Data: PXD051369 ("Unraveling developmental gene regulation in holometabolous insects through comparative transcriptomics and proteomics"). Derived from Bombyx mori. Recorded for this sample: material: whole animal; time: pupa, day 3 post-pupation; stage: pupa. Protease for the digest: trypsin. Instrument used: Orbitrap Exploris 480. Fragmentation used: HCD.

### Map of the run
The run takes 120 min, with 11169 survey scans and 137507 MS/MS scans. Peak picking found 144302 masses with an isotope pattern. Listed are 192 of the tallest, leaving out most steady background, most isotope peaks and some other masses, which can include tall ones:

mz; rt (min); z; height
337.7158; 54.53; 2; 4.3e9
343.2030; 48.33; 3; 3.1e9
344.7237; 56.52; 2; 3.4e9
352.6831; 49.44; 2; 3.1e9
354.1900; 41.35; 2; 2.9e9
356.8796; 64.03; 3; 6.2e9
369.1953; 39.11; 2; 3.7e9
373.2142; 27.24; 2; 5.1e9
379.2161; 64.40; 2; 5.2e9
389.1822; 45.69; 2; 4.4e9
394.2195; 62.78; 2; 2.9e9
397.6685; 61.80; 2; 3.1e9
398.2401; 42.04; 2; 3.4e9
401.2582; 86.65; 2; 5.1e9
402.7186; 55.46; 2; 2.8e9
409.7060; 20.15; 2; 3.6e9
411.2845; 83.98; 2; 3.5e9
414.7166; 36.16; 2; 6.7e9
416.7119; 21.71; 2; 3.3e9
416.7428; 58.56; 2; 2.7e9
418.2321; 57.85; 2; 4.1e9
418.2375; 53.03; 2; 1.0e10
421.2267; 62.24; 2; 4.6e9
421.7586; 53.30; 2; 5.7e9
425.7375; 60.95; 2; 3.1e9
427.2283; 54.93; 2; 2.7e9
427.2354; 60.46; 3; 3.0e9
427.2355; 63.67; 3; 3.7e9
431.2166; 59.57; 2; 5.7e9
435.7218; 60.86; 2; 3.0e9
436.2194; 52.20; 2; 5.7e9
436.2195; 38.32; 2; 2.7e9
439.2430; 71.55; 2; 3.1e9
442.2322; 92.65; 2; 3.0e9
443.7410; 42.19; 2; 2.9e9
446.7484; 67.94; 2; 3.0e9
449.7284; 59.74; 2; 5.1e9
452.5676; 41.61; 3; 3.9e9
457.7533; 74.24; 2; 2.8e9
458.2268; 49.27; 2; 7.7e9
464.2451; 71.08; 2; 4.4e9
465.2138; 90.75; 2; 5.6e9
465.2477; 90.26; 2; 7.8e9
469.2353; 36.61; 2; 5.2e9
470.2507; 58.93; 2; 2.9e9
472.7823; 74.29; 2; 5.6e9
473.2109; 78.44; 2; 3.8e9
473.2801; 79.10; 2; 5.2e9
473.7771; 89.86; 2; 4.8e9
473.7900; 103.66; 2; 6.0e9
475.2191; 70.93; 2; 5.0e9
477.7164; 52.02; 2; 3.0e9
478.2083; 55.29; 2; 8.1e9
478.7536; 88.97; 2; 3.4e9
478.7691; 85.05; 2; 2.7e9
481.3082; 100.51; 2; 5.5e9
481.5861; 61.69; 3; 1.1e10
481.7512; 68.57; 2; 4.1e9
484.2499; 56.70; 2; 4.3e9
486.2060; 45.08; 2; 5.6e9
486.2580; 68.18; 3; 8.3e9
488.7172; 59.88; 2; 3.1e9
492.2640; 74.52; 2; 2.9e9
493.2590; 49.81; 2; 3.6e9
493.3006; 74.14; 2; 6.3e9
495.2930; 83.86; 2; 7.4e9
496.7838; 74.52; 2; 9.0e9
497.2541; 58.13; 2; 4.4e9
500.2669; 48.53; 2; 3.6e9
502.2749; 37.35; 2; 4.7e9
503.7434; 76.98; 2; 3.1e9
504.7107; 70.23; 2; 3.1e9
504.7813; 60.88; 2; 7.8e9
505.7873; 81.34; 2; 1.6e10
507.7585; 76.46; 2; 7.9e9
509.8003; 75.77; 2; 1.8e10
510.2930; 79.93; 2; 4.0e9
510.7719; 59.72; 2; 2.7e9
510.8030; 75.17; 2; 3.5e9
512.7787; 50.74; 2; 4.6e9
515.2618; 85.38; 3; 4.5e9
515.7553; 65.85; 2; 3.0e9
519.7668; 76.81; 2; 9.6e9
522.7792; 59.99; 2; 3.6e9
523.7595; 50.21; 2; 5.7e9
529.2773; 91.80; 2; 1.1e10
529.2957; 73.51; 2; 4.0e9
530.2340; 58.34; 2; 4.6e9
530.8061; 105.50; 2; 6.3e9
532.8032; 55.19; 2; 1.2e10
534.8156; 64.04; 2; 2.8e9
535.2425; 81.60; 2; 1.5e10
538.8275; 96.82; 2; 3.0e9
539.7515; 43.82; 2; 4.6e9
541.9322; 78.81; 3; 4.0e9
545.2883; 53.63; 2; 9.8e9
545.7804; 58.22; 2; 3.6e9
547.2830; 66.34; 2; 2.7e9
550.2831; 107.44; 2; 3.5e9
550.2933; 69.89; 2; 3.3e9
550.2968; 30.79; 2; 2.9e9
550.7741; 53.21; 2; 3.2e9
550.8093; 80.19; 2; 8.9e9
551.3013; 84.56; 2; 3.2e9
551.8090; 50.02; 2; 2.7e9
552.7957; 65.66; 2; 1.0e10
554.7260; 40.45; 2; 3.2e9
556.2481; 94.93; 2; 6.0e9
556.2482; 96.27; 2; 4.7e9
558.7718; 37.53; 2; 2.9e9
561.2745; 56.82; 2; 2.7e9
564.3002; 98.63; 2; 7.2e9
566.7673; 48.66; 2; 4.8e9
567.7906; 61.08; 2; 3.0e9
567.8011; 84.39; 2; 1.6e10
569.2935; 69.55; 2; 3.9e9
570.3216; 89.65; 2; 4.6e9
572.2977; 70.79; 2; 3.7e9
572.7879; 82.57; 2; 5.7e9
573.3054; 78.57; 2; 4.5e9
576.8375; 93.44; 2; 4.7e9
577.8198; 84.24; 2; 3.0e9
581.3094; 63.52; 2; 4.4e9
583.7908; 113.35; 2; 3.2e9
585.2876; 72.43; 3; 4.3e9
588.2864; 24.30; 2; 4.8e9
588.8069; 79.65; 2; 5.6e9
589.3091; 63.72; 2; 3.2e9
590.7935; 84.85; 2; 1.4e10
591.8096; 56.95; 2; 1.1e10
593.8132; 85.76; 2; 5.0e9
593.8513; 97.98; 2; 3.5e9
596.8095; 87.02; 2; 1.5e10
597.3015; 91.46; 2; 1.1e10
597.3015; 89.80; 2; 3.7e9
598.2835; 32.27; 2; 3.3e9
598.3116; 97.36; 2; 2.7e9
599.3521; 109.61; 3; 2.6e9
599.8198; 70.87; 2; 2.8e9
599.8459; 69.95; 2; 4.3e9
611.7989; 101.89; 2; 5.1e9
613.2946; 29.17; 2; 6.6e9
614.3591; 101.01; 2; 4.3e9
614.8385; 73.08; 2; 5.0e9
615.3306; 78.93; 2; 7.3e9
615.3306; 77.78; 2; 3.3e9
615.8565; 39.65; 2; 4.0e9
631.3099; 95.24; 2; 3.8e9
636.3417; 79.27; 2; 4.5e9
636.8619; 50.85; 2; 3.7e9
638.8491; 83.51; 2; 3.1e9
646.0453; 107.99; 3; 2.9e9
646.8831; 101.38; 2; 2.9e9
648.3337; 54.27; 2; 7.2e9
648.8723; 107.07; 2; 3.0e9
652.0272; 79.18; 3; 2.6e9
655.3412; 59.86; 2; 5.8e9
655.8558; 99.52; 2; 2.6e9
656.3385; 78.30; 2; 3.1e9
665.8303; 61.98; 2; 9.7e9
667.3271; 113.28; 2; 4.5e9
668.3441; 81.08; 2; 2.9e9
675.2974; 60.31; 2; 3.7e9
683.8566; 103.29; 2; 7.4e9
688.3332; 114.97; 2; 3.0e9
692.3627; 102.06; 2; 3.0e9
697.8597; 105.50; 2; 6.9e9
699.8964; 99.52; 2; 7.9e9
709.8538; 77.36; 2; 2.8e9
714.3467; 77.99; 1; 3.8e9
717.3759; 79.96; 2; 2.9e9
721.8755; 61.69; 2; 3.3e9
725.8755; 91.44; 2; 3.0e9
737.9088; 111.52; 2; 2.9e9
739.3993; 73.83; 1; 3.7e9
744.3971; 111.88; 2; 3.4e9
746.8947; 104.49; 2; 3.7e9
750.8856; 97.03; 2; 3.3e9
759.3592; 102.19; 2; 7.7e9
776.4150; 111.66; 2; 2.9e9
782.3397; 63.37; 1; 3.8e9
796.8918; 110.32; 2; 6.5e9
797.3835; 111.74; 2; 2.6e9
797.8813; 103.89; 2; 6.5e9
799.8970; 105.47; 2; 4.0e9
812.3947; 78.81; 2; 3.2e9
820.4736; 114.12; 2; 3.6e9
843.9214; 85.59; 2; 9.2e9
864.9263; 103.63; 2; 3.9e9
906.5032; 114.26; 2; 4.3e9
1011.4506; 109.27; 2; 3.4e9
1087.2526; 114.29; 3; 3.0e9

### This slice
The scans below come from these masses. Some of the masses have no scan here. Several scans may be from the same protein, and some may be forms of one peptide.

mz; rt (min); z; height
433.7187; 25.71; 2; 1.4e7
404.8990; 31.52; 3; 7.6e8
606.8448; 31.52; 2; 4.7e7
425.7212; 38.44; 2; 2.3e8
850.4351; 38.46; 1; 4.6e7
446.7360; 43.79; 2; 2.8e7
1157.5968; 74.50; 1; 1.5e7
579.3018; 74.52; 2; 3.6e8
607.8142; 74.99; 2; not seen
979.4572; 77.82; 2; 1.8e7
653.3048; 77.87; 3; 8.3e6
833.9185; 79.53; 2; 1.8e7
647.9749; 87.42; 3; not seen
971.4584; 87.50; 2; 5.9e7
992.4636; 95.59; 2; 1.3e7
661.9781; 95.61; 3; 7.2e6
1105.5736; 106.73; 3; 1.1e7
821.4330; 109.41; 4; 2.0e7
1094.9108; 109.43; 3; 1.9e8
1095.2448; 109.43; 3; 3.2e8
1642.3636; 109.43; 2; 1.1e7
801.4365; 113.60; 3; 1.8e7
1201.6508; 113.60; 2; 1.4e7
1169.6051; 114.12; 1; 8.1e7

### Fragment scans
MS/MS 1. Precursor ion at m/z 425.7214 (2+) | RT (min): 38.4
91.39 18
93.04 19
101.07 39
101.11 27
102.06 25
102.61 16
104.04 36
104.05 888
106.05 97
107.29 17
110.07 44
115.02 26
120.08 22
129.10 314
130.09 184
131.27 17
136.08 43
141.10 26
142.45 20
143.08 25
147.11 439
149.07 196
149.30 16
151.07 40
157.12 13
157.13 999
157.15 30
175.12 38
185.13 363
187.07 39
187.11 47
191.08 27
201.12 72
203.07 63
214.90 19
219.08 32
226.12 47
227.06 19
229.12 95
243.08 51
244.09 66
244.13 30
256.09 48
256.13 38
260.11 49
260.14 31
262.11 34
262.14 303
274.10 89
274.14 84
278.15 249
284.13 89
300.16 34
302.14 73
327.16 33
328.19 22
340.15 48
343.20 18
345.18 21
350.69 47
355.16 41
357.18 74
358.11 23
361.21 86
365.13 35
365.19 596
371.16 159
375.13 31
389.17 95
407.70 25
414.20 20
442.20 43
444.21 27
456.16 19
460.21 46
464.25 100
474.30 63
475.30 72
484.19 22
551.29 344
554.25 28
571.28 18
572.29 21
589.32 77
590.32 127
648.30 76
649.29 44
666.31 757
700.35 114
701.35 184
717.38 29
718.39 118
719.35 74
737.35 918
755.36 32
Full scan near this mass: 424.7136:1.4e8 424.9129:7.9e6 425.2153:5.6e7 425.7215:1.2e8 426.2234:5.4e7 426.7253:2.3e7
Fragment assignments: 101.11 Imm-K; 104.05 Imm-M; 129.10 y1-H2O+; 130.09 y1-NH3+; 147.11 y1+; 157.13 a2+; 185.13 b2+; 187.07 int AD; 187.11 int SV; 191.08 int SM-CO; 203.07 int DS; 219.08 int SM; 256.09 int ADS-H2O; 260.14 y2-H2O+; 274.10 int ADS; 274.14 int SVS; 278.15 y2+; 284.13 int DSV-H2O; 300.16 b3+; 302.14 int DSV; 365.19 y3+; 389.17 int DSVS; 464.25 y4+; 551.29 y5+; 648.30 y6-H2O+; 649.29 y6-NH3+; 666.31 y6+; 737.35 y7+
Possible sequences:
1) LADSVSMK (prob. 99%)
From: Hemolin (A0A8R2R804)
Likely also present: MQDIVDK, 2+, precursor 424.71. Ions: 260.11 b2+; 262.14 y2+; 361.21 y3+; 375.13 b3+; 474.30 y4+; 589.32 y5+; 717.38 y6+

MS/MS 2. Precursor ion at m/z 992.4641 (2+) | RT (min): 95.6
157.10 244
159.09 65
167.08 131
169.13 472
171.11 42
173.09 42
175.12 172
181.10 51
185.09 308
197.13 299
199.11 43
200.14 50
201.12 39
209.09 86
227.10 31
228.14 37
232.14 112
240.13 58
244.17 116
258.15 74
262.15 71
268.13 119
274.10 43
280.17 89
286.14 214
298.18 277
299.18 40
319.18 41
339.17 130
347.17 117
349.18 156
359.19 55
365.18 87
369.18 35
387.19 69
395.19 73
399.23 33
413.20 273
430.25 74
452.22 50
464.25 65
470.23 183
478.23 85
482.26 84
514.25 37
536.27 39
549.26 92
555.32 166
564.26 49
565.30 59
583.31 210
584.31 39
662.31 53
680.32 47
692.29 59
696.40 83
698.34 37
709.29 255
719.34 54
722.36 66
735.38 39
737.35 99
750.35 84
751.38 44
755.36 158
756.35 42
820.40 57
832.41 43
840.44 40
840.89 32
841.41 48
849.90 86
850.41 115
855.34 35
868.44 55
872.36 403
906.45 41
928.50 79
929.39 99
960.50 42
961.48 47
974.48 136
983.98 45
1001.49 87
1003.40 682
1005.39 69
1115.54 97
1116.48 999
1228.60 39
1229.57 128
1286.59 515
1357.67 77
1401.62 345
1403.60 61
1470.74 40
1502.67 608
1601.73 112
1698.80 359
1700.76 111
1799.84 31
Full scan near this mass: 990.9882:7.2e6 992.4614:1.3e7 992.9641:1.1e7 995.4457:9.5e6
Fragment assignments: 157.10 a2+; 167.08 b2-H2O+; 169.13 int PV-CO; 171.11 int GI; 173.09 int AT; 175.12 y1+; 181.10 int TP-H2O; 185.09 b2+; 197.13 int PV; 199.11 int TP; 201.12 int VT; 258.15 a3+; 262.15 y2+; 268.13 b3-H2O+; 274.10 int TDG; 280.17 int TPV-H2O; 286.14 b3+; 298.18 int TPV; 349.18 y3+; 365.18 b4-H2O+; 387.19 int TDGI; 399.23 int TPVT; 413.20 int PVTD; 464.25 b5-H2O+; 470.23 int PVTDG; 478.23 y4+; 482.26 b5+; 549.26 y5+; 555.32 a6+; 565.30 b6-H2O+; 583.31 b6+; 698.34 b7+; 709.29 y6+; 737.35 b8-H2O+; 755.36 b8+; 840.89 y15-H2O++; 849.90 y15++; 868.44 b9+; 872.36 y7+; 1003.40 y8+; 1116.48 y9+; 1229.57 y10+; 1286.59 y11+; 1401.62 y12+; 1502.67 y13+; 1601.73 y14+; 1698.80 y15+; 1799.84 y16+
Possible sequences:
1) [Acetyl]-AATPVTDGIIMYC[Carbamidomethyl]AESSR (prob. 85%)
From: Hemolin (A0A8R2R804)

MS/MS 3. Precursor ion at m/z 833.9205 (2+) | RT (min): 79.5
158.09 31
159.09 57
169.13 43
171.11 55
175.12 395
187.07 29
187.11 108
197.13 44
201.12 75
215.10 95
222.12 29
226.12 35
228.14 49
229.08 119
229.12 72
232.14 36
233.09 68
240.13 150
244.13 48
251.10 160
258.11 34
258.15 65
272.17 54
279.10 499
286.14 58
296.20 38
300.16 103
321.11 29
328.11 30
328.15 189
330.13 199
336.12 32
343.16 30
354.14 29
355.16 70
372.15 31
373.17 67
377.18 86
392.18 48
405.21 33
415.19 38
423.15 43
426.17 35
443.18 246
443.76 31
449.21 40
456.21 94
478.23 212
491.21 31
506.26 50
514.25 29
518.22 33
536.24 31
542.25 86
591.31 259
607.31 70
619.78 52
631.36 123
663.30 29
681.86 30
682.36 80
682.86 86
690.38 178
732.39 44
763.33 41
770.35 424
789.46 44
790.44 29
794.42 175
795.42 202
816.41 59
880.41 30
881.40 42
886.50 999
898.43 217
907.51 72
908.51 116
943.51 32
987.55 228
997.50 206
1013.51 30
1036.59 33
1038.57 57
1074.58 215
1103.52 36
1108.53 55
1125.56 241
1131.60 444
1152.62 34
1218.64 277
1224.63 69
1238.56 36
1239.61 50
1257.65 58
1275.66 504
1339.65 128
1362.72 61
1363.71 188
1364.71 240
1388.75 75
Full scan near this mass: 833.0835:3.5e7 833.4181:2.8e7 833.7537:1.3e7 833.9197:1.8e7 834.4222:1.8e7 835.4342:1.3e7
Fragment assignments: 158.09 y1-NH3+; 169.13 int PV-CO; 171.11 int LG; 175.12 y1+; 197.13 int PV; 201.12 int DL-CO; 229.12 int DL; 240.13 int LGS-H2O; 251.10 a2+; 258.15 int LGS; 279.10 b2+; 286.14 int DLG; 296.20 int PVV; 343.16 int GSTP; 373.17 int DLGS; 377.18 y3+; 392.18 b3+; 443.76 y8++; 478.23 y4+; 518.22 b5-H2O+; 536.24 b5+; 591.31 y5+; 690.38 y6+; 763.33 b8-H2O+; 886.50 y8+; 987.55 y9+; 1074.58 y10+; 1131.60 y11+; 1218.64 y12+; 1257.65 y13-H2O+; 1275.66 y13+; 1388.75 y14+
Possible sequences:
1) YDLGSGSTPVVLTSDR (prob. 99%)
From: Hemolin (A0A8R2R804)

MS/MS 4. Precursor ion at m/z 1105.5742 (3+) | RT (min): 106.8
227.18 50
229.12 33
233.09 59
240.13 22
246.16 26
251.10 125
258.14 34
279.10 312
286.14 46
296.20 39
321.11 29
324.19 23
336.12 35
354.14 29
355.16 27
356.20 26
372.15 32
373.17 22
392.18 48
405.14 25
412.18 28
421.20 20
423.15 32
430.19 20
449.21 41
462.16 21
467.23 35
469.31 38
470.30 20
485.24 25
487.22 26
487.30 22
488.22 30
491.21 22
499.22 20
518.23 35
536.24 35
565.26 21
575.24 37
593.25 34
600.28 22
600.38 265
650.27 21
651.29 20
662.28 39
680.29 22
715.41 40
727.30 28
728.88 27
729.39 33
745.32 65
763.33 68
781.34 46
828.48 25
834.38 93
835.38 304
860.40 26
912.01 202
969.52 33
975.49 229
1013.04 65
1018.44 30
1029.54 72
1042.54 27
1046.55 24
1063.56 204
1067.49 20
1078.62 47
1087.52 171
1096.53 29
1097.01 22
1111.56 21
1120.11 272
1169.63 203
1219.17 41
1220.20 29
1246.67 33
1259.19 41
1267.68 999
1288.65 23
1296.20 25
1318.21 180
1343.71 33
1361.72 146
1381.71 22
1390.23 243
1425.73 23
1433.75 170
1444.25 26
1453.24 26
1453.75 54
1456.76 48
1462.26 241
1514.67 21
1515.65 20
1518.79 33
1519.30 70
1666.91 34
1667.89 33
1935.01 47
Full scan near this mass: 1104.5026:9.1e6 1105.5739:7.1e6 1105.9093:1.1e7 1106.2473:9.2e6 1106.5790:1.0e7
Compared with scan 3, the neutral mass is about 1647.87 Da heavier. Shared peaks include scan 3's b2+, b3+ and b5+. Shifted by that mass, divided by the ion's charge: that scan's y8++ to 1267.68 (y22++ here).
Fragment assignments: 229.12 int DL; 240.13 int LGS-H2O; 246.16 y2+; 251.10 a2+; 258.14 int LGS; 279.10 b2+; 286.14 int DLG; 296.20 int PVV; 373.17 int DLGS; 392.18 b3+; 449.21 b4+; 487.30 y4+; 518.23 b5-H2O+; 536.24 b5+; 575.24 b6-H2O+; 593.25 b6+; 600.38 y5+; 662.28 b7-H2O+; 680.29 b7+; 715.41 y6+; 728.88 y12++; 763.33 b8-H2O+; 781.34 b8+; 828.48 y7+; 912.01 y15++; 969.52 y16++; 1013.04 y17++; 1029.54 y8-NH3+; 1046.55 y8+; 1063.56 y18++; 1111.56 y19-NH3++; 1120.11 y19++; 1169.63 y20++; 1219.17 y21++; 1259.19 y22-NH3++; 1267.68 y22++; 1288.65 y10+; 1318.21 y23++; 1361.72 y24++; 1381.71 y25-NH3++; 1390.23 y25++; 1433.75 y26++; 1453.24 y27-H2O++; 1453.75 y27-NH3++; 1456.76 y12+; 1462.26 y27++; 1518.79 y28++; 1519.30 y28++ iso1; 1666.91 y14+
Possible sequences:
1) YDLGSGSTPVVLTSDRPLPANQW[Dioxidation]IDIQIAR (prob. 90%)
From: Hemolin (A0A8R2R804)

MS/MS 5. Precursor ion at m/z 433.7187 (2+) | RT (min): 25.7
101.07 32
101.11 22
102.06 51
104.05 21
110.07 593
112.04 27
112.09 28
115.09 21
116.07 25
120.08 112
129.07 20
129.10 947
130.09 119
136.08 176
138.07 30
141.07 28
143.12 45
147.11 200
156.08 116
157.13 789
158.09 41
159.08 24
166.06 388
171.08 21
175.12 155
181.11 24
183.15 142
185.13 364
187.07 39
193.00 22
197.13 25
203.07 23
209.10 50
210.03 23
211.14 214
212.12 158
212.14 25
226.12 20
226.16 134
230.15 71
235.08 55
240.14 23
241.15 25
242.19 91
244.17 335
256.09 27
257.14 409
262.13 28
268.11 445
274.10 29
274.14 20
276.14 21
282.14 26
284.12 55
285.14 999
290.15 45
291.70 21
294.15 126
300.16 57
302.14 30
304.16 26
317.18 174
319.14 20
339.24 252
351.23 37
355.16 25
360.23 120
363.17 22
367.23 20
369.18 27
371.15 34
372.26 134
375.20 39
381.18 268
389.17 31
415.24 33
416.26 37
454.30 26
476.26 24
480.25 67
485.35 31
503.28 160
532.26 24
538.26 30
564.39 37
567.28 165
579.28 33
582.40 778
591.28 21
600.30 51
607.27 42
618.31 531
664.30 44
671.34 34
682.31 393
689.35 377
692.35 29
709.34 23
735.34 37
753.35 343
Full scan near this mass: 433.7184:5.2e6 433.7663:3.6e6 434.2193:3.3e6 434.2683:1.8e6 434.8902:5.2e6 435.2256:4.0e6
Relative to scan 1, this peptide measures about 15.99 Da heavier. The peaks in common include that scan's b2+, b3+ and y1+. Shifted by that mass: that scan's y2+ to 294.15, y3+ to 381.18, y4+ to 480.25, y5+ to 567.28, y6+ to 682.31.
Fragment assignments: 101.11 Imm-K; 104.05 Imm-M; 129.10 y1-H2O+; 130.09 y1-NH3+; 147.11 y1+; 157.13 a2+; 185.13 b2+; 230.15 y2-CH4SO+; 256.09 int ADS-H2O; 274.10 int ADS; 274.14 int SVS; 276.14 y2-H2O+; 282.14 b3-H2O+; 284.12 int DSV-H2O; 294.15 y2+; 300.16 b3+; 302.14 int DSV; 317.18 y3-CH4SO+; 363.17 y3-H2O+; 381.18 y3+; 389.17 int DSVS; 480.25 y4+; 503.28 y5-CH4SO+; 567.28 y5+; 618.31 y6-CH4SO+; 664.30 y6-H2O+; 682.31 y6+; 689.35 y7-CH4SO+; 735.34 y7-H2O+; 753.35 y7+
Possible sequences:
1) LADSVSM[Oxidation]K (prob. 99%)
From: Hemolin (A0A8R2R804)

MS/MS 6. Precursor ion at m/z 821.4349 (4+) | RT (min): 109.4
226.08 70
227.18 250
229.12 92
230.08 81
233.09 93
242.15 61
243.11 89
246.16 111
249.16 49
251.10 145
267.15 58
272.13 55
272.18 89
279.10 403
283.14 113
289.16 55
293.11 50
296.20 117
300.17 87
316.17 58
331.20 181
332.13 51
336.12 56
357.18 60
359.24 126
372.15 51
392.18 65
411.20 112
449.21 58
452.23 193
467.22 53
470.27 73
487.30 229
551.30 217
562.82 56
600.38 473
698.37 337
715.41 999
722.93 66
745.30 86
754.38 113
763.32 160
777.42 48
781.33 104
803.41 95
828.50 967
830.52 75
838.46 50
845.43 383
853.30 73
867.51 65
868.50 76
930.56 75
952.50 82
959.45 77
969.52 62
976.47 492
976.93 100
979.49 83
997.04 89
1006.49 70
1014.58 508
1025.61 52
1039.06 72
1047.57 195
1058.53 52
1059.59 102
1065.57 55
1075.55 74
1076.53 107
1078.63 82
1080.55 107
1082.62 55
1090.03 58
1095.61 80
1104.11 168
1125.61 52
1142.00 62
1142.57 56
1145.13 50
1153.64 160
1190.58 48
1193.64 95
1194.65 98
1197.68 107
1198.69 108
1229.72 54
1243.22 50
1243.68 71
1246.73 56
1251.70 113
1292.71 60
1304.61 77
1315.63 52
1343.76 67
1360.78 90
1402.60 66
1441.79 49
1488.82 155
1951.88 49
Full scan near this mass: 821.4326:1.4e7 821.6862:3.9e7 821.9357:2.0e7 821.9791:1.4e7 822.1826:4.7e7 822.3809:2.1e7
Relative to scan 4, this peptide measures about 31.99 Da lighter. Recurring here: that scan's b3+, b4+, b8+, y2+, y4+, y5+, y6+ and y7+. Shifted by that mass, divided by the ion's charge: that scan's y8+ to 1014.58, y17++ to 997.04, y18++ to 1047.57, y19++ to 1104.11, y20++ to 1153.64.
Fragment assignments: 229.12 int DL; 242.15 int IQ; 243.11 int NQ; 246.16 y2+; 251.10 a2+; 272.13 int DR; 279.10 b2+; 283.14 int PAN; 296.20 int PVV; 357.18 int DIQ; 359.24 y3+; 392.18 b3+; 411.20 int PANQ; 449.21 b4+; 470.27 y4-NH3+; 487.30 y4+; 562.82 y9-H2O++; 600.38 y5+; 715.41 y6+; 763.32 b8-H2O+; 781.33 b8+; 828.50 y7+; 959.45 b10-H2O+; 997.04 y17++; 1014.58 y8+; 1039.06 y18-NH3++; 1047.57 y18++; 1058.53 b11-H2O+; 1076.53 b11+; 1095.61 y19-NH3++; 1104.11 y19++; 1125.61 y9-NH3+; 1145.13 y20-NH3++; 1153.64 y20++; 1194.65 y21-NH3++; 1251.70 y22++
Possible sequences:
1) YDLGSGSTPVVLTSDRPLPANQWIDIQIAR (prob. 99%)
From: Hemolin (A0A8R2R804)

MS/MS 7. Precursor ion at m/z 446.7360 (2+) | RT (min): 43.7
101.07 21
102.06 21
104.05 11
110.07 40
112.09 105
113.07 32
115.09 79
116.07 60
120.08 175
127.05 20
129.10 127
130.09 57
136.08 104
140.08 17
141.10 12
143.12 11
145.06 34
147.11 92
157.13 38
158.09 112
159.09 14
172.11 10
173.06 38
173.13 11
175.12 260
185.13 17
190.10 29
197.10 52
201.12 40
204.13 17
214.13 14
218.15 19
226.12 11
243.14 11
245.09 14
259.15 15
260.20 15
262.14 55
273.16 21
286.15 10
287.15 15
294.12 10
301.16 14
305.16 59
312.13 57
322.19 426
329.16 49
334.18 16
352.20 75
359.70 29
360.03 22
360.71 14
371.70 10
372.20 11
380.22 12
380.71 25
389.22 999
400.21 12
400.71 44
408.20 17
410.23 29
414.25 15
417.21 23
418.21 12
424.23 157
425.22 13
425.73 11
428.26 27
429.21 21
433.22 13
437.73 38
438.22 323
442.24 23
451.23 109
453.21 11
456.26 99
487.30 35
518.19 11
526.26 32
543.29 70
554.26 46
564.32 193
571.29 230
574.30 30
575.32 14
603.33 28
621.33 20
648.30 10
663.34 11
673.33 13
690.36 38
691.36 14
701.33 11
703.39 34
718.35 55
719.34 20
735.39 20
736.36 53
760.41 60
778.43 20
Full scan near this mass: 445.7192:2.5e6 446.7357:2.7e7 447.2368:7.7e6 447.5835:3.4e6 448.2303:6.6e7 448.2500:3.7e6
Fragment assignments: 102.06 Imm-E; 112.09 Imm-R-NH3; 120.08 Imm-F; 145.06 a2+; 158.09 y1-NH3+; 173.06 b2+; 175.12 y1+; 214.13 int GR; 243.14 int LE; 286.15 b5++; 301.16 a3+; 305.16 y2-NH3+; 312.13 b3-NH3+; 322.19 y2+; 329.16 b3+; 352.20 y5-NH3++; 360.71 y5++; 380.22 y6-H2O++; 380.71 y6-NH3++; 389.22 y6++; 414.25 a4+; 425.22 b4-NH3+; 433.22 y3-H2O+; 437.73 precursor-H2O++; 438.22 precursor-NH3++; 442.24 b4+; 451.23 y3+; 456.26 int GRLE; 543.29 a5+; 554.26 b5-NH3+; 564.32 y4+; 571.29 b5+; 690.36 a6+; 701.33 b6-NH3+; 703.39 y5-NH3+; 718.35 b6+; 760.41 y6-NH3+
Possible sequences:
1) N[Deamidated]GRLEFR (prob. 98%)
From: Hemolin (A0A8R2R804)

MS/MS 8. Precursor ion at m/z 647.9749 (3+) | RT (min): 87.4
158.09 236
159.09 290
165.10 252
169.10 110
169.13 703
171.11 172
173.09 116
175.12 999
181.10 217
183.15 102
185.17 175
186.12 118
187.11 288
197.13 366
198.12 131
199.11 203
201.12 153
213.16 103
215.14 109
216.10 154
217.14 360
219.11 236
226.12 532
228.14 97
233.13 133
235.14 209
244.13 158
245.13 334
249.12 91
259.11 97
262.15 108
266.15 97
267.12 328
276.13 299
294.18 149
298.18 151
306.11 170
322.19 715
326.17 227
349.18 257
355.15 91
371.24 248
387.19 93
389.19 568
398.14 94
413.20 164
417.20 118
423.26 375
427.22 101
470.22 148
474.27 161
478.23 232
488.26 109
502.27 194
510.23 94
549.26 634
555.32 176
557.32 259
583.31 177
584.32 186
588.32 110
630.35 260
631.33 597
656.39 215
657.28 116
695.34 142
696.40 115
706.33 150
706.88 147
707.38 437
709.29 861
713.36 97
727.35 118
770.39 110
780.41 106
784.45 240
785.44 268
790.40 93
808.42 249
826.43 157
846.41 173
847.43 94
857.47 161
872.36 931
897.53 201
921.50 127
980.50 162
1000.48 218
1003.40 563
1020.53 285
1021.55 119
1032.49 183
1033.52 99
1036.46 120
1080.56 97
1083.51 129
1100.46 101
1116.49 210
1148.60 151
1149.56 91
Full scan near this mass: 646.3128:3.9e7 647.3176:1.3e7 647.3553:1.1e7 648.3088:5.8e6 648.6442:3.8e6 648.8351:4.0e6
Relative to scan 2, this peptide measures about 42.01 Da lighter. The peaks in common include scan 2's y2+, y3+, y4+, y5+, y6+, y7+, y8+ and y9+. Moved by the same mass: that scan's b3+ to 244.13, b8+ to 713.36, b9+ to 826.43.
Fragment assignments: 158.09 y1-NH3+; 175.12 y1+; 226.12 b3-H2O+; 244.13 b3+; 262.15 y2+; 298.18 int TPV; 349.18 y3+; 355.15 y6++; 387.19 int TDGI; 413.20 int PVTD; 470.22 int PVTDG; 478.23 y4+; 549.26 y5+; 583.31 int PVTDGI; 695.34 b8-H2O+; 709.29 y6+; 713.36 b8+; 808.42 b9-H2O+; 826.43 b9+; 872.36 y7+; 921.50 b10-H2O+; 1003.40 y8+; 1116.49 y9+
Possible sequences:
1) AATPVTDGIIMYC[Carbamidomethyl]AESSR (prob. 99%)
From: Hemolin (A0A8R2R804)

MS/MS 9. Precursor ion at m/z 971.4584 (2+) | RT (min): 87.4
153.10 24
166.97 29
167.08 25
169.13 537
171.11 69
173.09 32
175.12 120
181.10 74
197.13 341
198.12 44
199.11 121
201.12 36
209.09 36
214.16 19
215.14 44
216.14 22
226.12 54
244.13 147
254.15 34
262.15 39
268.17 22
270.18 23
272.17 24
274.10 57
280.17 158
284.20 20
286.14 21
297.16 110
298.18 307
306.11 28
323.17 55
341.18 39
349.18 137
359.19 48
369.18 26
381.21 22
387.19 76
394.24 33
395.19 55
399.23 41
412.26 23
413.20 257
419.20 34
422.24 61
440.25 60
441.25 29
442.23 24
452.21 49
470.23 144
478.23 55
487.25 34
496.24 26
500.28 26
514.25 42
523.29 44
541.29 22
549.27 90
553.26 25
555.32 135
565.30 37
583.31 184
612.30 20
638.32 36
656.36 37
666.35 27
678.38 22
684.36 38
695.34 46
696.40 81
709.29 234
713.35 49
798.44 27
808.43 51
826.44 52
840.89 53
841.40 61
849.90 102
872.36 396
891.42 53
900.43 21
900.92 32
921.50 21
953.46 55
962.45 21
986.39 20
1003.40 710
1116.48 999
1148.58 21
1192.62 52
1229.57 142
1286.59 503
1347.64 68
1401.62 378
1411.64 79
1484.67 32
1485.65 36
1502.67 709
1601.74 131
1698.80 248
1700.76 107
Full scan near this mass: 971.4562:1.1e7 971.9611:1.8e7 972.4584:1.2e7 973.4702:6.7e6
Same neutral mass as scan 8, in a different charge state and at about the same time. The peaks in common include scan 8's y2+, y3+, y4+, y5+, y6+, y7+, y8+ and y9+.
Fragment assignments: 169.13 int PV-CO; 171.11 int GI; 173.09 int AT; 175.12 y1+; 181.10 int TP-H2O; 197.13 int PV; 199.11 int TP; 201.12 int VT; 216.14 a3+; 226.12 b3-H2O+; 244.13 b3+; 262.15 y2+; 274.10 int TDG; 280.17 int TPV-H2O; 284.20 int GII; 286.14 int DGI; 298.18 int TPV; 323.17 b4-H2O+; 341.18 b4+; 349.18 y3+; 387.19 int TDGI; 399.23 int TPVT; 412.26 a5+; 413.20 int PVTD; 422.24 b5-H2O+; 440.25 b5+; 470.23 int PVTDG; 478.23 y4+; 523.29 b6-H2O+; 549.27 y5+; 583.31 int PVTDGI; 638.32 b7-H2O+; 695.34 b8-H2O+; 709.29 y6+; 713.35 b8+; 808.43 b9-H2O+; 826.44 b9+; 840.89 y15-H2O++; 841.40 y15-H2O++ iso1; 849.90 y15++; 872.36 y7+; 891.42 y16-H2O++; 900.43 y16++; 900.92 y16++ iso1; 921.50 b10-H2O+; 962.45 precursor-H2O++; 1003.40 y8+; 1116.48 y9+; 1229.57 y10+; 1286.59 y11+; 1401.62 y12+; 1484.67 y13-H2O+; 1485.65 y13-NH3+; 1502.67 y13+; 1601.74 y14+; 1698.80 y15+
Possible sequences:
1) AATPVTDGIIMYC[Carbamidomethyl]AESSR (prob. 99%)
From: Hemolin (A0A8R2R804)

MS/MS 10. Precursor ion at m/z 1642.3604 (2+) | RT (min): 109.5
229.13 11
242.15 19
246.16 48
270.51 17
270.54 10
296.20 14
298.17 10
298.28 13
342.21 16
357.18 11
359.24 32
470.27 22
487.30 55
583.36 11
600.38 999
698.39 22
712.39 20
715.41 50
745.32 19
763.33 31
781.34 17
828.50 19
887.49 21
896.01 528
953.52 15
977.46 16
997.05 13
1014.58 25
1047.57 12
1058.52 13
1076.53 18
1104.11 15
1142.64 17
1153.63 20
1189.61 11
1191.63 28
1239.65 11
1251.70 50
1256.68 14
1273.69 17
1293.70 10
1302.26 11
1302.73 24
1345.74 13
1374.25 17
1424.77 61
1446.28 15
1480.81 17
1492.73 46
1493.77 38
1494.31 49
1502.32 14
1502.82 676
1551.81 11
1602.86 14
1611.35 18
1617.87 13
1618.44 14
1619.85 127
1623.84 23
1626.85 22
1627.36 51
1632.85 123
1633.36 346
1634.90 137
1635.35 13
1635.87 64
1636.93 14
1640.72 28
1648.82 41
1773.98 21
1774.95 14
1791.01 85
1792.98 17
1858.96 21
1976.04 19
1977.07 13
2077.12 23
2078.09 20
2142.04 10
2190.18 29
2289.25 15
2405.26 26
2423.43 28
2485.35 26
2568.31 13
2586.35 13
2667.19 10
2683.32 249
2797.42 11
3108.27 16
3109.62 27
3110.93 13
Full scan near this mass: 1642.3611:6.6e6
Fragment assignments: 229.13 y2-NH3+; 242.15 int IQ; 246.16 y2+; 296.20 int PVV; 342.21 y3-NH3+; 357.18 int DIQ; 359.24 y3+; 470.27 y4-NH3+; 487.30 y4+; 583.36 y5-NH3+; 600.38 y5+; 698.39 y6-NH3+; 715.41 y6+; 763.33 b8-H2O+; 781.34 b8+; 828.50 y7+; 887.49 y15-NH3++; 896.01 y15++; 953.52 y16++; 977.46 b10+; 1014.58 y8+; 1047.57 y18++; 1058.52 b11-H2O+; 1076.53 b11+; 1104.11 y19++; 1142.64 y9+; 1153.63 y20++; 1189.61 b12+; 1239.65 y10-NH3+; 1251.70 y22++; 1256.68 y10+; 1293.70 y23-NH3++; 1345.74 y24++; 1374.25 y25++; 1424.77 y12+; 1446.28 y27++; 1492.73 b15+; 1494.31 y28-NH3++; 1502.82 y28++; 1551.81 y29-NH3++; 1617.87 y14-NH3+; 1632.85 precursor-H2O++; 1633.36 precursor-NH3++; 1634.90 y14+; 1648.82 b16+; 1773.98 y15-NH3+; 1791.01 y15+; 1858.96 b18+; 1976.04 y17-NH3+; 2190.18 y19-NH3+; 2289.25 y20-NH3+; 2485.35 y22-NH3+; 2568.31 b24+; 2683.32 b25+
Possible sequences:
1) YDLGSGSTPVVLTSDRPLPANQWIDIQIAR picked at isotope +1 (prob. 99%)
From: Hemolin (A0A8R2R804)

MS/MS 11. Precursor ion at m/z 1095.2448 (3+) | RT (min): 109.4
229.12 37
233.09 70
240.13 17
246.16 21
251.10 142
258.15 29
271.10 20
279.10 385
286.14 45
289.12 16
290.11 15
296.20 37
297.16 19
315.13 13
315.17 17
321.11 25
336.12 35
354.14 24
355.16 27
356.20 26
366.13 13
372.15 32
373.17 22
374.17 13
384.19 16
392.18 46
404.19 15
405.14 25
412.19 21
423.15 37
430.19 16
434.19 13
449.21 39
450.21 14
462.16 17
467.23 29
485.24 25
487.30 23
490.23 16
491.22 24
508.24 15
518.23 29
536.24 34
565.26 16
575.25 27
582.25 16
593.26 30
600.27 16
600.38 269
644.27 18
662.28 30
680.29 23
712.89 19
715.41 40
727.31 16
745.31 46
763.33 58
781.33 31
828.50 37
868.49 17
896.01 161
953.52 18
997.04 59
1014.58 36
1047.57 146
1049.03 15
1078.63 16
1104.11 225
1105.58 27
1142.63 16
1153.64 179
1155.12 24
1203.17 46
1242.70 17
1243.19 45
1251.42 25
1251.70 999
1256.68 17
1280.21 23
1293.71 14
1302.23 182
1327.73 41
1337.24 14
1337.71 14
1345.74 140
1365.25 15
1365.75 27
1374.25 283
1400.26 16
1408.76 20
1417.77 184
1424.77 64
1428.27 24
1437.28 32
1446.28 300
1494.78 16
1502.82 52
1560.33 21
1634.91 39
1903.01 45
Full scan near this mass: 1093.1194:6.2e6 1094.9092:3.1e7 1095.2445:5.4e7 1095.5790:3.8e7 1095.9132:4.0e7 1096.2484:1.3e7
Fragment assignments: 229.12 int DL; 240.13 int LGS-H2O; 246.16 y2+; 251.10 a2+; 258.15 int LGS; 279.10 b2+; 286.14 int DLG; 289.12 int GSGS; 296.20 int PVV; 315.17 int LGSG; 373.17 int DLGS; 374.17 b3-H2O+; 392.18 b3+; 449.21 b4+; 487.30 y4+; 508.24 a5+; 518.23 b5-H2O+; 536.24 b5+; 565.26 a6+; 575.25 b6-H2O+; 593.26 b6+; 600.38 y5+; 662.28 b7-H2O+; 680.29 b7+; 712.89 y12++; 715.41 y6+; 763.33 b8-H2O+; 781.33 b8+; 828.50 y7+; 896.01 y15++; 953.52 y16++; 997.04 y17++; 1014.58 y8+; 1047.57 y18++; 1104.11 y19++; 1142.63 y9+; 1153.64 y20++; 1203.17 y21++; 1242.70 y22-H2O++; 1243.19 y22-NH3++; 1251.70 y22++; 1256.68 y10+; 1293.71 y23-NH3++; 1302.23 y23++; 1327.73 y11+; 1337.24 y24-NH3++; 1345.74 y24++; 1365.25 y25-H2O++; 1365.75 y25-NH3++; 1374.25 y25++; 1408.76 y26-H2O++; 1417.77 y26++; 1424.77 y12+; 1437.28 y27-H2O++; 1446.28 y27++; 1502.82 y28++; 1560.33 y29++; 1634.91 y14+
Possible sequences:
1) YDLGSGSTPVVLTSDRPLPANQWIDIQIAR picked at isotope +1 (prob. 99%)
From: Hemolin (A0A8R2R804)

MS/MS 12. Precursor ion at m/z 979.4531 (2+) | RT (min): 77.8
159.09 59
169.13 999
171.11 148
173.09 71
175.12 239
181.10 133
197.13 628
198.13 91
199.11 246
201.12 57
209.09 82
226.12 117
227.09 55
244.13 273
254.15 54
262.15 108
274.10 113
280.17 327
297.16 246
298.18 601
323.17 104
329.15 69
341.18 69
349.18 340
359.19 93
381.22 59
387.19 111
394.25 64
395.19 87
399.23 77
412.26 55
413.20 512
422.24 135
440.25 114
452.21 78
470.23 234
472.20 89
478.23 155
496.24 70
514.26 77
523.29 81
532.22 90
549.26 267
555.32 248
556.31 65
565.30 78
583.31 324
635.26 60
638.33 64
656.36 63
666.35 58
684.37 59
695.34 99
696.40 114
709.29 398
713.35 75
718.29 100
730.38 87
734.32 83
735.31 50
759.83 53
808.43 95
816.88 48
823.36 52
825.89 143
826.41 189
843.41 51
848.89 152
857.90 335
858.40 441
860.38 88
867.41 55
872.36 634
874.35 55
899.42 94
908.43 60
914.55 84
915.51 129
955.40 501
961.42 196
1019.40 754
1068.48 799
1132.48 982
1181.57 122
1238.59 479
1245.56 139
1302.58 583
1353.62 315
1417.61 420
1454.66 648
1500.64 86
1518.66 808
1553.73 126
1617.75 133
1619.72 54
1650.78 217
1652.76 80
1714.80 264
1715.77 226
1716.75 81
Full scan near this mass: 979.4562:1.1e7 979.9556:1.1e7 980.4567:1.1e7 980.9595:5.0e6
Relative to scan 8, this peptide measures about 15.99 Da heavier. Recurring here: scan 8's b8+, y1+, y2+, y3+, y4+, y5+, y6+ and y7+. Shifted by that mass: scan 8's y8+ to 1019.40, y9+ to 1132.48.
Fragment assignments: 169.13 int PV-CO; 171.11 int GI; 173.09 int AT; 175.12 y1+; 181.10 int TP-H2O; 197.13 int PV; 199.11 int TP; 201.12 int VT; 226.12 b3-H2O+; 244.13 b3+; 262.15 y2+; 274.10 int TDG; 280.17 int TPV-H2O; 298.18 int TPV; 323.17 b4-H2O+; 341.18 b4+; 349.18 y3+; 387.19 int TDGI; 399.23 int TPVT; 412.26 a5+; 413.20 int PVTD; 422.24 b5-H2O+; 440.25 b5+; 470.23 int PVTDG; 478.23 y4+; 523.29 b6-H2O+; 549.26 y5+; 583.31 int PVTDGI; 695.34 b8-H2O+; 709.29 y6+; 713.35 b8+; 759.83 y13++; 808.43 b9-H2O+; 825.89 y15-CH4SO++; 848.89 y15-H2O++; 857.90 y15++; 858.40 y15++ iso1; 872.36 y7+; 899.42 y16-H2O++; 955.40 y8-CH4SO+; 1019.40 y8+; 1068.48 y9-CH4SO+; 1132.48 y9+; 1181.57 y10-CH4SO+; 1238.59 y11-CH4SO+; 1245.56 y10+; 1302.58 y11+; 1353.62 y12-CH4SO+; 1417.61 y12+; 1454.66 y13-CH4SO+; 1500.64 y13-H2O+; 1518.66 y13+; 1553.73 y14-CH4SO+; 1650.78 y15-CH4SO+
Possible sequences:
1) AATPVTDGIIM[Oxidation]YC[Carbamidomethyl]AESSR (prob. 99%)
From: Hemolin (A0A8R2R804)

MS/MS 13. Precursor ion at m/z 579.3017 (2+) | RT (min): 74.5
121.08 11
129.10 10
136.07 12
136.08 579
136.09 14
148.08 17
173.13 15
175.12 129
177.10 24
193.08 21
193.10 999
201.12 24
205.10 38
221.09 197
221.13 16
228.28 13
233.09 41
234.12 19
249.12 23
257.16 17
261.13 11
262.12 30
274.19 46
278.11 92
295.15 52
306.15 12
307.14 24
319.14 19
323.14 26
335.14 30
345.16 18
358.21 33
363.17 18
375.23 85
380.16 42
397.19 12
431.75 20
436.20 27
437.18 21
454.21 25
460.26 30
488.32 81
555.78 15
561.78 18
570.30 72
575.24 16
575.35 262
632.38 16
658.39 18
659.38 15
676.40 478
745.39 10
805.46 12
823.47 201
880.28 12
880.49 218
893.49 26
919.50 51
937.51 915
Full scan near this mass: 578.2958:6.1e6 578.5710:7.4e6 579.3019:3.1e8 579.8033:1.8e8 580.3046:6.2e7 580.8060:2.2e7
Fragment assignments: 136.08 Imm-Y; 173.13 int SL-CO; 175.12 y1+; 177.10 int GF-CO; 193.10 a2+; 201.12 int SL; 205.10 int GF; 221.09 b2+; 221.13 int FT-CO; 249.12 int FT; 257.16 y2-NH3+; 262.12 int GGF; 274.19 y2+; 278.11 b3+; 306.15 int GFT; 307.14 a4+; 335.14 b4+; 358.21 y3-NH3+; 363.17 int GGFT; 375.23 y3+; 431.75 y8-H2O++; 460.26 y9-H2O++; 488.32 y4+; 570.30 precursor-H2O++; 575.35 y5+; 658.39 y6-H2O+; 676.40 y6+; 805.46 y7-H2O+; 823.47 y7+; 880.49 y8+; 919.50 y9-H2O+; 937.51 y9+
Possible sequences:
1) GYGGFTSLTVR (prob. 99%)
From: Hemolin (A0A8R2R804)

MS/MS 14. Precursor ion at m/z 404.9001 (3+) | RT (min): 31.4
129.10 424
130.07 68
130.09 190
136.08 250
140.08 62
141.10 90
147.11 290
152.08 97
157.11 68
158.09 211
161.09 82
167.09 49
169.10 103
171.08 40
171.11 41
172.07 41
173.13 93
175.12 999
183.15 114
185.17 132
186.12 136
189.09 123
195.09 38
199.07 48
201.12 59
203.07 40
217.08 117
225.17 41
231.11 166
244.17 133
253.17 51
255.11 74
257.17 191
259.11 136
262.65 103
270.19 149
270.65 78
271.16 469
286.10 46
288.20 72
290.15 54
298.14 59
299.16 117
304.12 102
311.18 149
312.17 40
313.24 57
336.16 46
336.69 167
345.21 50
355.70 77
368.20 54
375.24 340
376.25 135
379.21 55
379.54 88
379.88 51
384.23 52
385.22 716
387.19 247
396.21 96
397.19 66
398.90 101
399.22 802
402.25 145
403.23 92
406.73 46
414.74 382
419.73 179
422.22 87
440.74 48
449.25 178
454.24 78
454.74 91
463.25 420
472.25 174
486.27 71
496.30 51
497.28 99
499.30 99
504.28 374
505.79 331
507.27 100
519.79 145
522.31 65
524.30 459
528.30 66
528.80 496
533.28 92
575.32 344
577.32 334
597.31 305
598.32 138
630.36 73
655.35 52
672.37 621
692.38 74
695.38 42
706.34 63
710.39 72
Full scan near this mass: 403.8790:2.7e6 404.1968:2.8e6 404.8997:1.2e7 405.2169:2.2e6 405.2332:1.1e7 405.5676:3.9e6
Fragment assignments: 141.10 int PA-CO; 157.11 y1-H2O+; 158.09 y1-NH3+; 169.10 int PA; 173.13 int SL-CO; 175.12 y1+; 189.09 int ES-CO; 199.07 int ES-H2O; 201.12 int SL; 217.08 int ES; 253.17 b2-NH3+; 262.65 b4-NH3++; 270.19 b2+; 271.16 b4++; 288.20 y2+; 298.14 int PAE; 311.18 b5-NH3++; 336.69 y6++; 368.20 b3-NH3+; 375.24 y3+; 385.22 b3+; 398.90 precursor-H2O+++; 399.22 precursor-NH3+++; 414.74 y7++; 419.73 b7++; 454.24 b8-H2O++; 454.74 b8-NH3++; 463.25 b8++; 472.25 y8++; 486.27 y4-H2O+; 504.28 y4+; 519.79 b9++; 524.30 b4-NH3+; 528.80 y9++; 575.32 y5+; 672.37 y6+; 692.38 b6-NH3+
Possible sequences:
1) RLDRPAESLR (prob. 99%)
From: Hemolin (A0A8R2R804)

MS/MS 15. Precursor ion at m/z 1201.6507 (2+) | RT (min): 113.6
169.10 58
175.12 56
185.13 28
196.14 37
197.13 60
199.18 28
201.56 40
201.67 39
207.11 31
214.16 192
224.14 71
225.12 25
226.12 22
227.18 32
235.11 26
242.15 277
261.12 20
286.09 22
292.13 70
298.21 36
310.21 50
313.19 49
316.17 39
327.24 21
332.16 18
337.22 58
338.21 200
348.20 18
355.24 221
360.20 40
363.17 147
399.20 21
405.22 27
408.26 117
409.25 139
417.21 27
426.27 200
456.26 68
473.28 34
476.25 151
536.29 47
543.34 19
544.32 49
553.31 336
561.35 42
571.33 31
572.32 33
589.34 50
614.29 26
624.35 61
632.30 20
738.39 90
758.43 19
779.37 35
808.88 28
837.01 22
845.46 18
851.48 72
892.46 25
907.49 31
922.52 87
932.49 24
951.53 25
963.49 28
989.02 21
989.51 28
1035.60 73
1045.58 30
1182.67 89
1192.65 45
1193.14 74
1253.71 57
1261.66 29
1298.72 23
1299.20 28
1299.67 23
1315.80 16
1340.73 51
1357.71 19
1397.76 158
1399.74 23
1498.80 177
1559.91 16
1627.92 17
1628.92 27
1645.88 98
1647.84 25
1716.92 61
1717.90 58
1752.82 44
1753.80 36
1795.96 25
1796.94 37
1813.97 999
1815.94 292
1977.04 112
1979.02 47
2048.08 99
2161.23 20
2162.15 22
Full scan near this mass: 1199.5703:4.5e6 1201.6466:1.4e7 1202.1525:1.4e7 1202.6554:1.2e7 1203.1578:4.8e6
Fragment assignments: 169.10 int PA; 175.12 y1+; 185.13 int IA; 199.18 int LI-CO; 207.11 int AY-CO; 214.16 a2+; 224.14 b2-H2O+; 225.12 b2-NH3+; 227.18 int LI; 235.11 int AY; 242.15 b2+; 261.12 int YP; 298.21 int LIA; 316.17 int PAF; 327.24 a3+; 337.22 b3-H2O+; 338.21 b3-NH3+; 355.24 b3+; 363.17 int GSAF; 408.26 b4-H2O+; 409.25 b4-NH3+; 417.21 int PAFT; 426.27 b4+; 456.26 y4+; 536.29 y5-NH3+; 553.31 y5+; 571.33 b5-H2O+; 572.32 b5-NH3+; 589.34 b5+; 624.35 y6+; 738.39 y7+; 851.48 y8+; 907.49 y18++; 922.52 y9+; 989.02 y19++; 1035.60 y10+; 1182.67 y11+; 1192.65 precursor-H2O++; 1193.14 precursor-NH3++; 1253.71 y12+; 1340.73 y13+; 1397.76 y14+; 1498.80 y15+; 1645.88 y16+; 1716.92 y17+; 1795.96 y18-H2O+; 1796.94 y18-NH3+; 1813.97 y18+; 1977.04 y19+; 2048.08 y20+
Possible sequences:
1) QLIAYPAFTGSAFLAINAPPPSR (prob. 99%)
From: Hemolin (A0A8R2R804)

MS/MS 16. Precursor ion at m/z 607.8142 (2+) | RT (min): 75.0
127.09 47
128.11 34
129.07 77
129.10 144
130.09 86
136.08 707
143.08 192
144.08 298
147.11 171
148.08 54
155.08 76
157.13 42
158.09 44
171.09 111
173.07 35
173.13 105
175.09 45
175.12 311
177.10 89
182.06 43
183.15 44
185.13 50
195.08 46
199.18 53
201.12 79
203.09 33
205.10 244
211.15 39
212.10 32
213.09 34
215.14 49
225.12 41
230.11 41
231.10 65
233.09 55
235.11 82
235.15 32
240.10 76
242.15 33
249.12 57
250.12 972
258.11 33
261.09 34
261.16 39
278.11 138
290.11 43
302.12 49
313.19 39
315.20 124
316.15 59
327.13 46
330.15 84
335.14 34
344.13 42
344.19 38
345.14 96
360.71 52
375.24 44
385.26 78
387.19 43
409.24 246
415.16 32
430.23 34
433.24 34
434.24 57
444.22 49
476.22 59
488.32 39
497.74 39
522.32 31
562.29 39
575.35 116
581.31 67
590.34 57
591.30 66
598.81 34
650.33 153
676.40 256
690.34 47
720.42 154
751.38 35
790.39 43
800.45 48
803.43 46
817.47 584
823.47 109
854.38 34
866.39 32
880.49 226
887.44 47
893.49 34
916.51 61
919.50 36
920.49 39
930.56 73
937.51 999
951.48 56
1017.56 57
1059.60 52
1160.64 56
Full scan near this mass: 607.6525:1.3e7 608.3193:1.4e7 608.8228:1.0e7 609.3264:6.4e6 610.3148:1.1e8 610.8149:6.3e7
Fragment assignments: 136.08 Imm-Y; 158.09 y1-NH3+; 173.13 int SL-CO; 175.12 y1+; 177.10 int GF-CO; 201.12 int SL; 205.10 int GF; 215.14 int LT; 249.12 int FT; 250.12 a2+; 278.11 b2+; 335.14 b3+; 375.24 y3+; 488.32 y4+; 575.35 y5+; 598.81 precursor-H2O++; 676.40 y6+; 823.47 y7+; 880.49 y8+; 919.50 y9-H2O+; 920.49 y9-NH3+; 937.51 y9+
Possible sequences:
1) [Carbamidomethyl]-GYGGFTSLTVR (prob. 40%)
From: Hemolin (A0A8R2R804), if the peptide is right

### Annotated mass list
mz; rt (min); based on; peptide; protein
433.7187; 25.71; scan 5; LADSVSM[Oxidation]K; Hemolin (A0A8R2R804)
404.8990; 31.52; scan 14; RLDRPAESLR; Hemolin (A0A8R2R804)
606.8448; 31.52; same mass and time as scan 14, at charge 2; RLDRPAESLR; Hemolin (A0A8R2R804)
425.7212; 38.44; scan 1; LADSVSMK; Hemolin (A0A8R2R804)
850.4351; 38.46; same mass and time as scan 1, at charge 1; LADSVSMK; Hemolin (A0A8R2R804)
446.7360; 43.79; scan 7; N[Deamidated]GRLEFR; Hemolin (A0A8R2R804)
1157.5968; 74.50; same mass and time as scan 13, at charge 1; GYGGFTSLTVR; Hemolin (A0A8R2R804)
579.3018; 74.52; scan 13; GYGGFTSLTVR; Hemolin (A0A8R2R804)
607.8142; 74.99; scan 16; [Carbamidomethyl]-GYGGFTSLTVR (only a guess); Hemolin (A0A8R2R804), if the peptide is right
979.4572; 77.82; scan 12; AATPVTDGIIM[Oxidation]YC[Carbamidomethyl]AESSR; Hemolin (A0A8R2R804)
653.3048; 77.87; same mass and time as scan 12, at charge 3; AATPVTDGIIM[Oxidation]YC[Carbamidomethyl]AESSR; Hemolin (A0A8R2R804)
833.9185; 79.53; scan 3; YDLGSGSTPVVLTSDR; Hemolin (A0A8R2R804)
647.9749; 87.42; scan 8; AATPVTDGIIMYC[Carbamidomethyl]AESSR; Hemolin (A0A8R2R804)
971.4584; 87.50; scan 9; AATPVTDGIIMYC[Carbamidomethyl]AESSR; Hemolin (A0A8R2R804)
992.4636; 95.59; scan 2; [Acetyl]-AATPVTDGIIMYC[Carbamidomethyl]AESSR; Hemolin (A0A8R2R804)
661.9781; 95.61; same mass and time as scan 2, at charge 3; [Acetyl]-AATPVTDGIIMYC[Carbamidomethyl]AESSR; Hemolin (A0A8R2R804)
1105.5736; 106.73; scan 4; YDLGSGSTPVVLTSDRPLPANQW[Dioxidation]IDIQIAR; Hemolin (A0A8R2R804)
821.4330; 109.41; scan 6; YDLGSGSTPVVLTSDRPLPANQWIDIQIAR; Hemolin (A0A8R2R804)
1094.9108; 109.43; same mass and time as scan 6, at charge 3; YDLGSGSTPVVLTSDRPLPANQWIDIQIAR; Hemolin (A0A8R2R804)
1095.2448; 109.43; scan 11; YDLGSGSTPVVLTSDRPLPANQWIDIQIAR picked at isotope +1; Hemolin (A0A8R2R804)
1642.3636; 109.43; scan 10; YDLGSGSTPVVLTSDRPLPANQWIDIQIAR picked at isotope +1; Hemolin (A0A8R2R804)
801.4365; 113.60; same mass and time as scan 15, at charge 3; QLIAYPAFTGSAFLAINAPPPSR; Hemolin (A0A8R2R804)
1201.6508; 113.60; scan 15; QLIAYPAFTGSAFLAINAPPPSR; Hemolin (A0A8R2R804)
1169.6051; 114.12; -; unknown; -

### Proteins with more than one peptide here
- Scans 1, 2, 3, 4, 5, 6, 7, 8, 9, 10, 11, 12, 13, 14 and 15: 8 peptides of Hemolin (A0A8R2R804). These scans cover residues 3769-3791, 3801-3874 and 3884-3893 of its 4228 residues. Scan 16 may belong here too.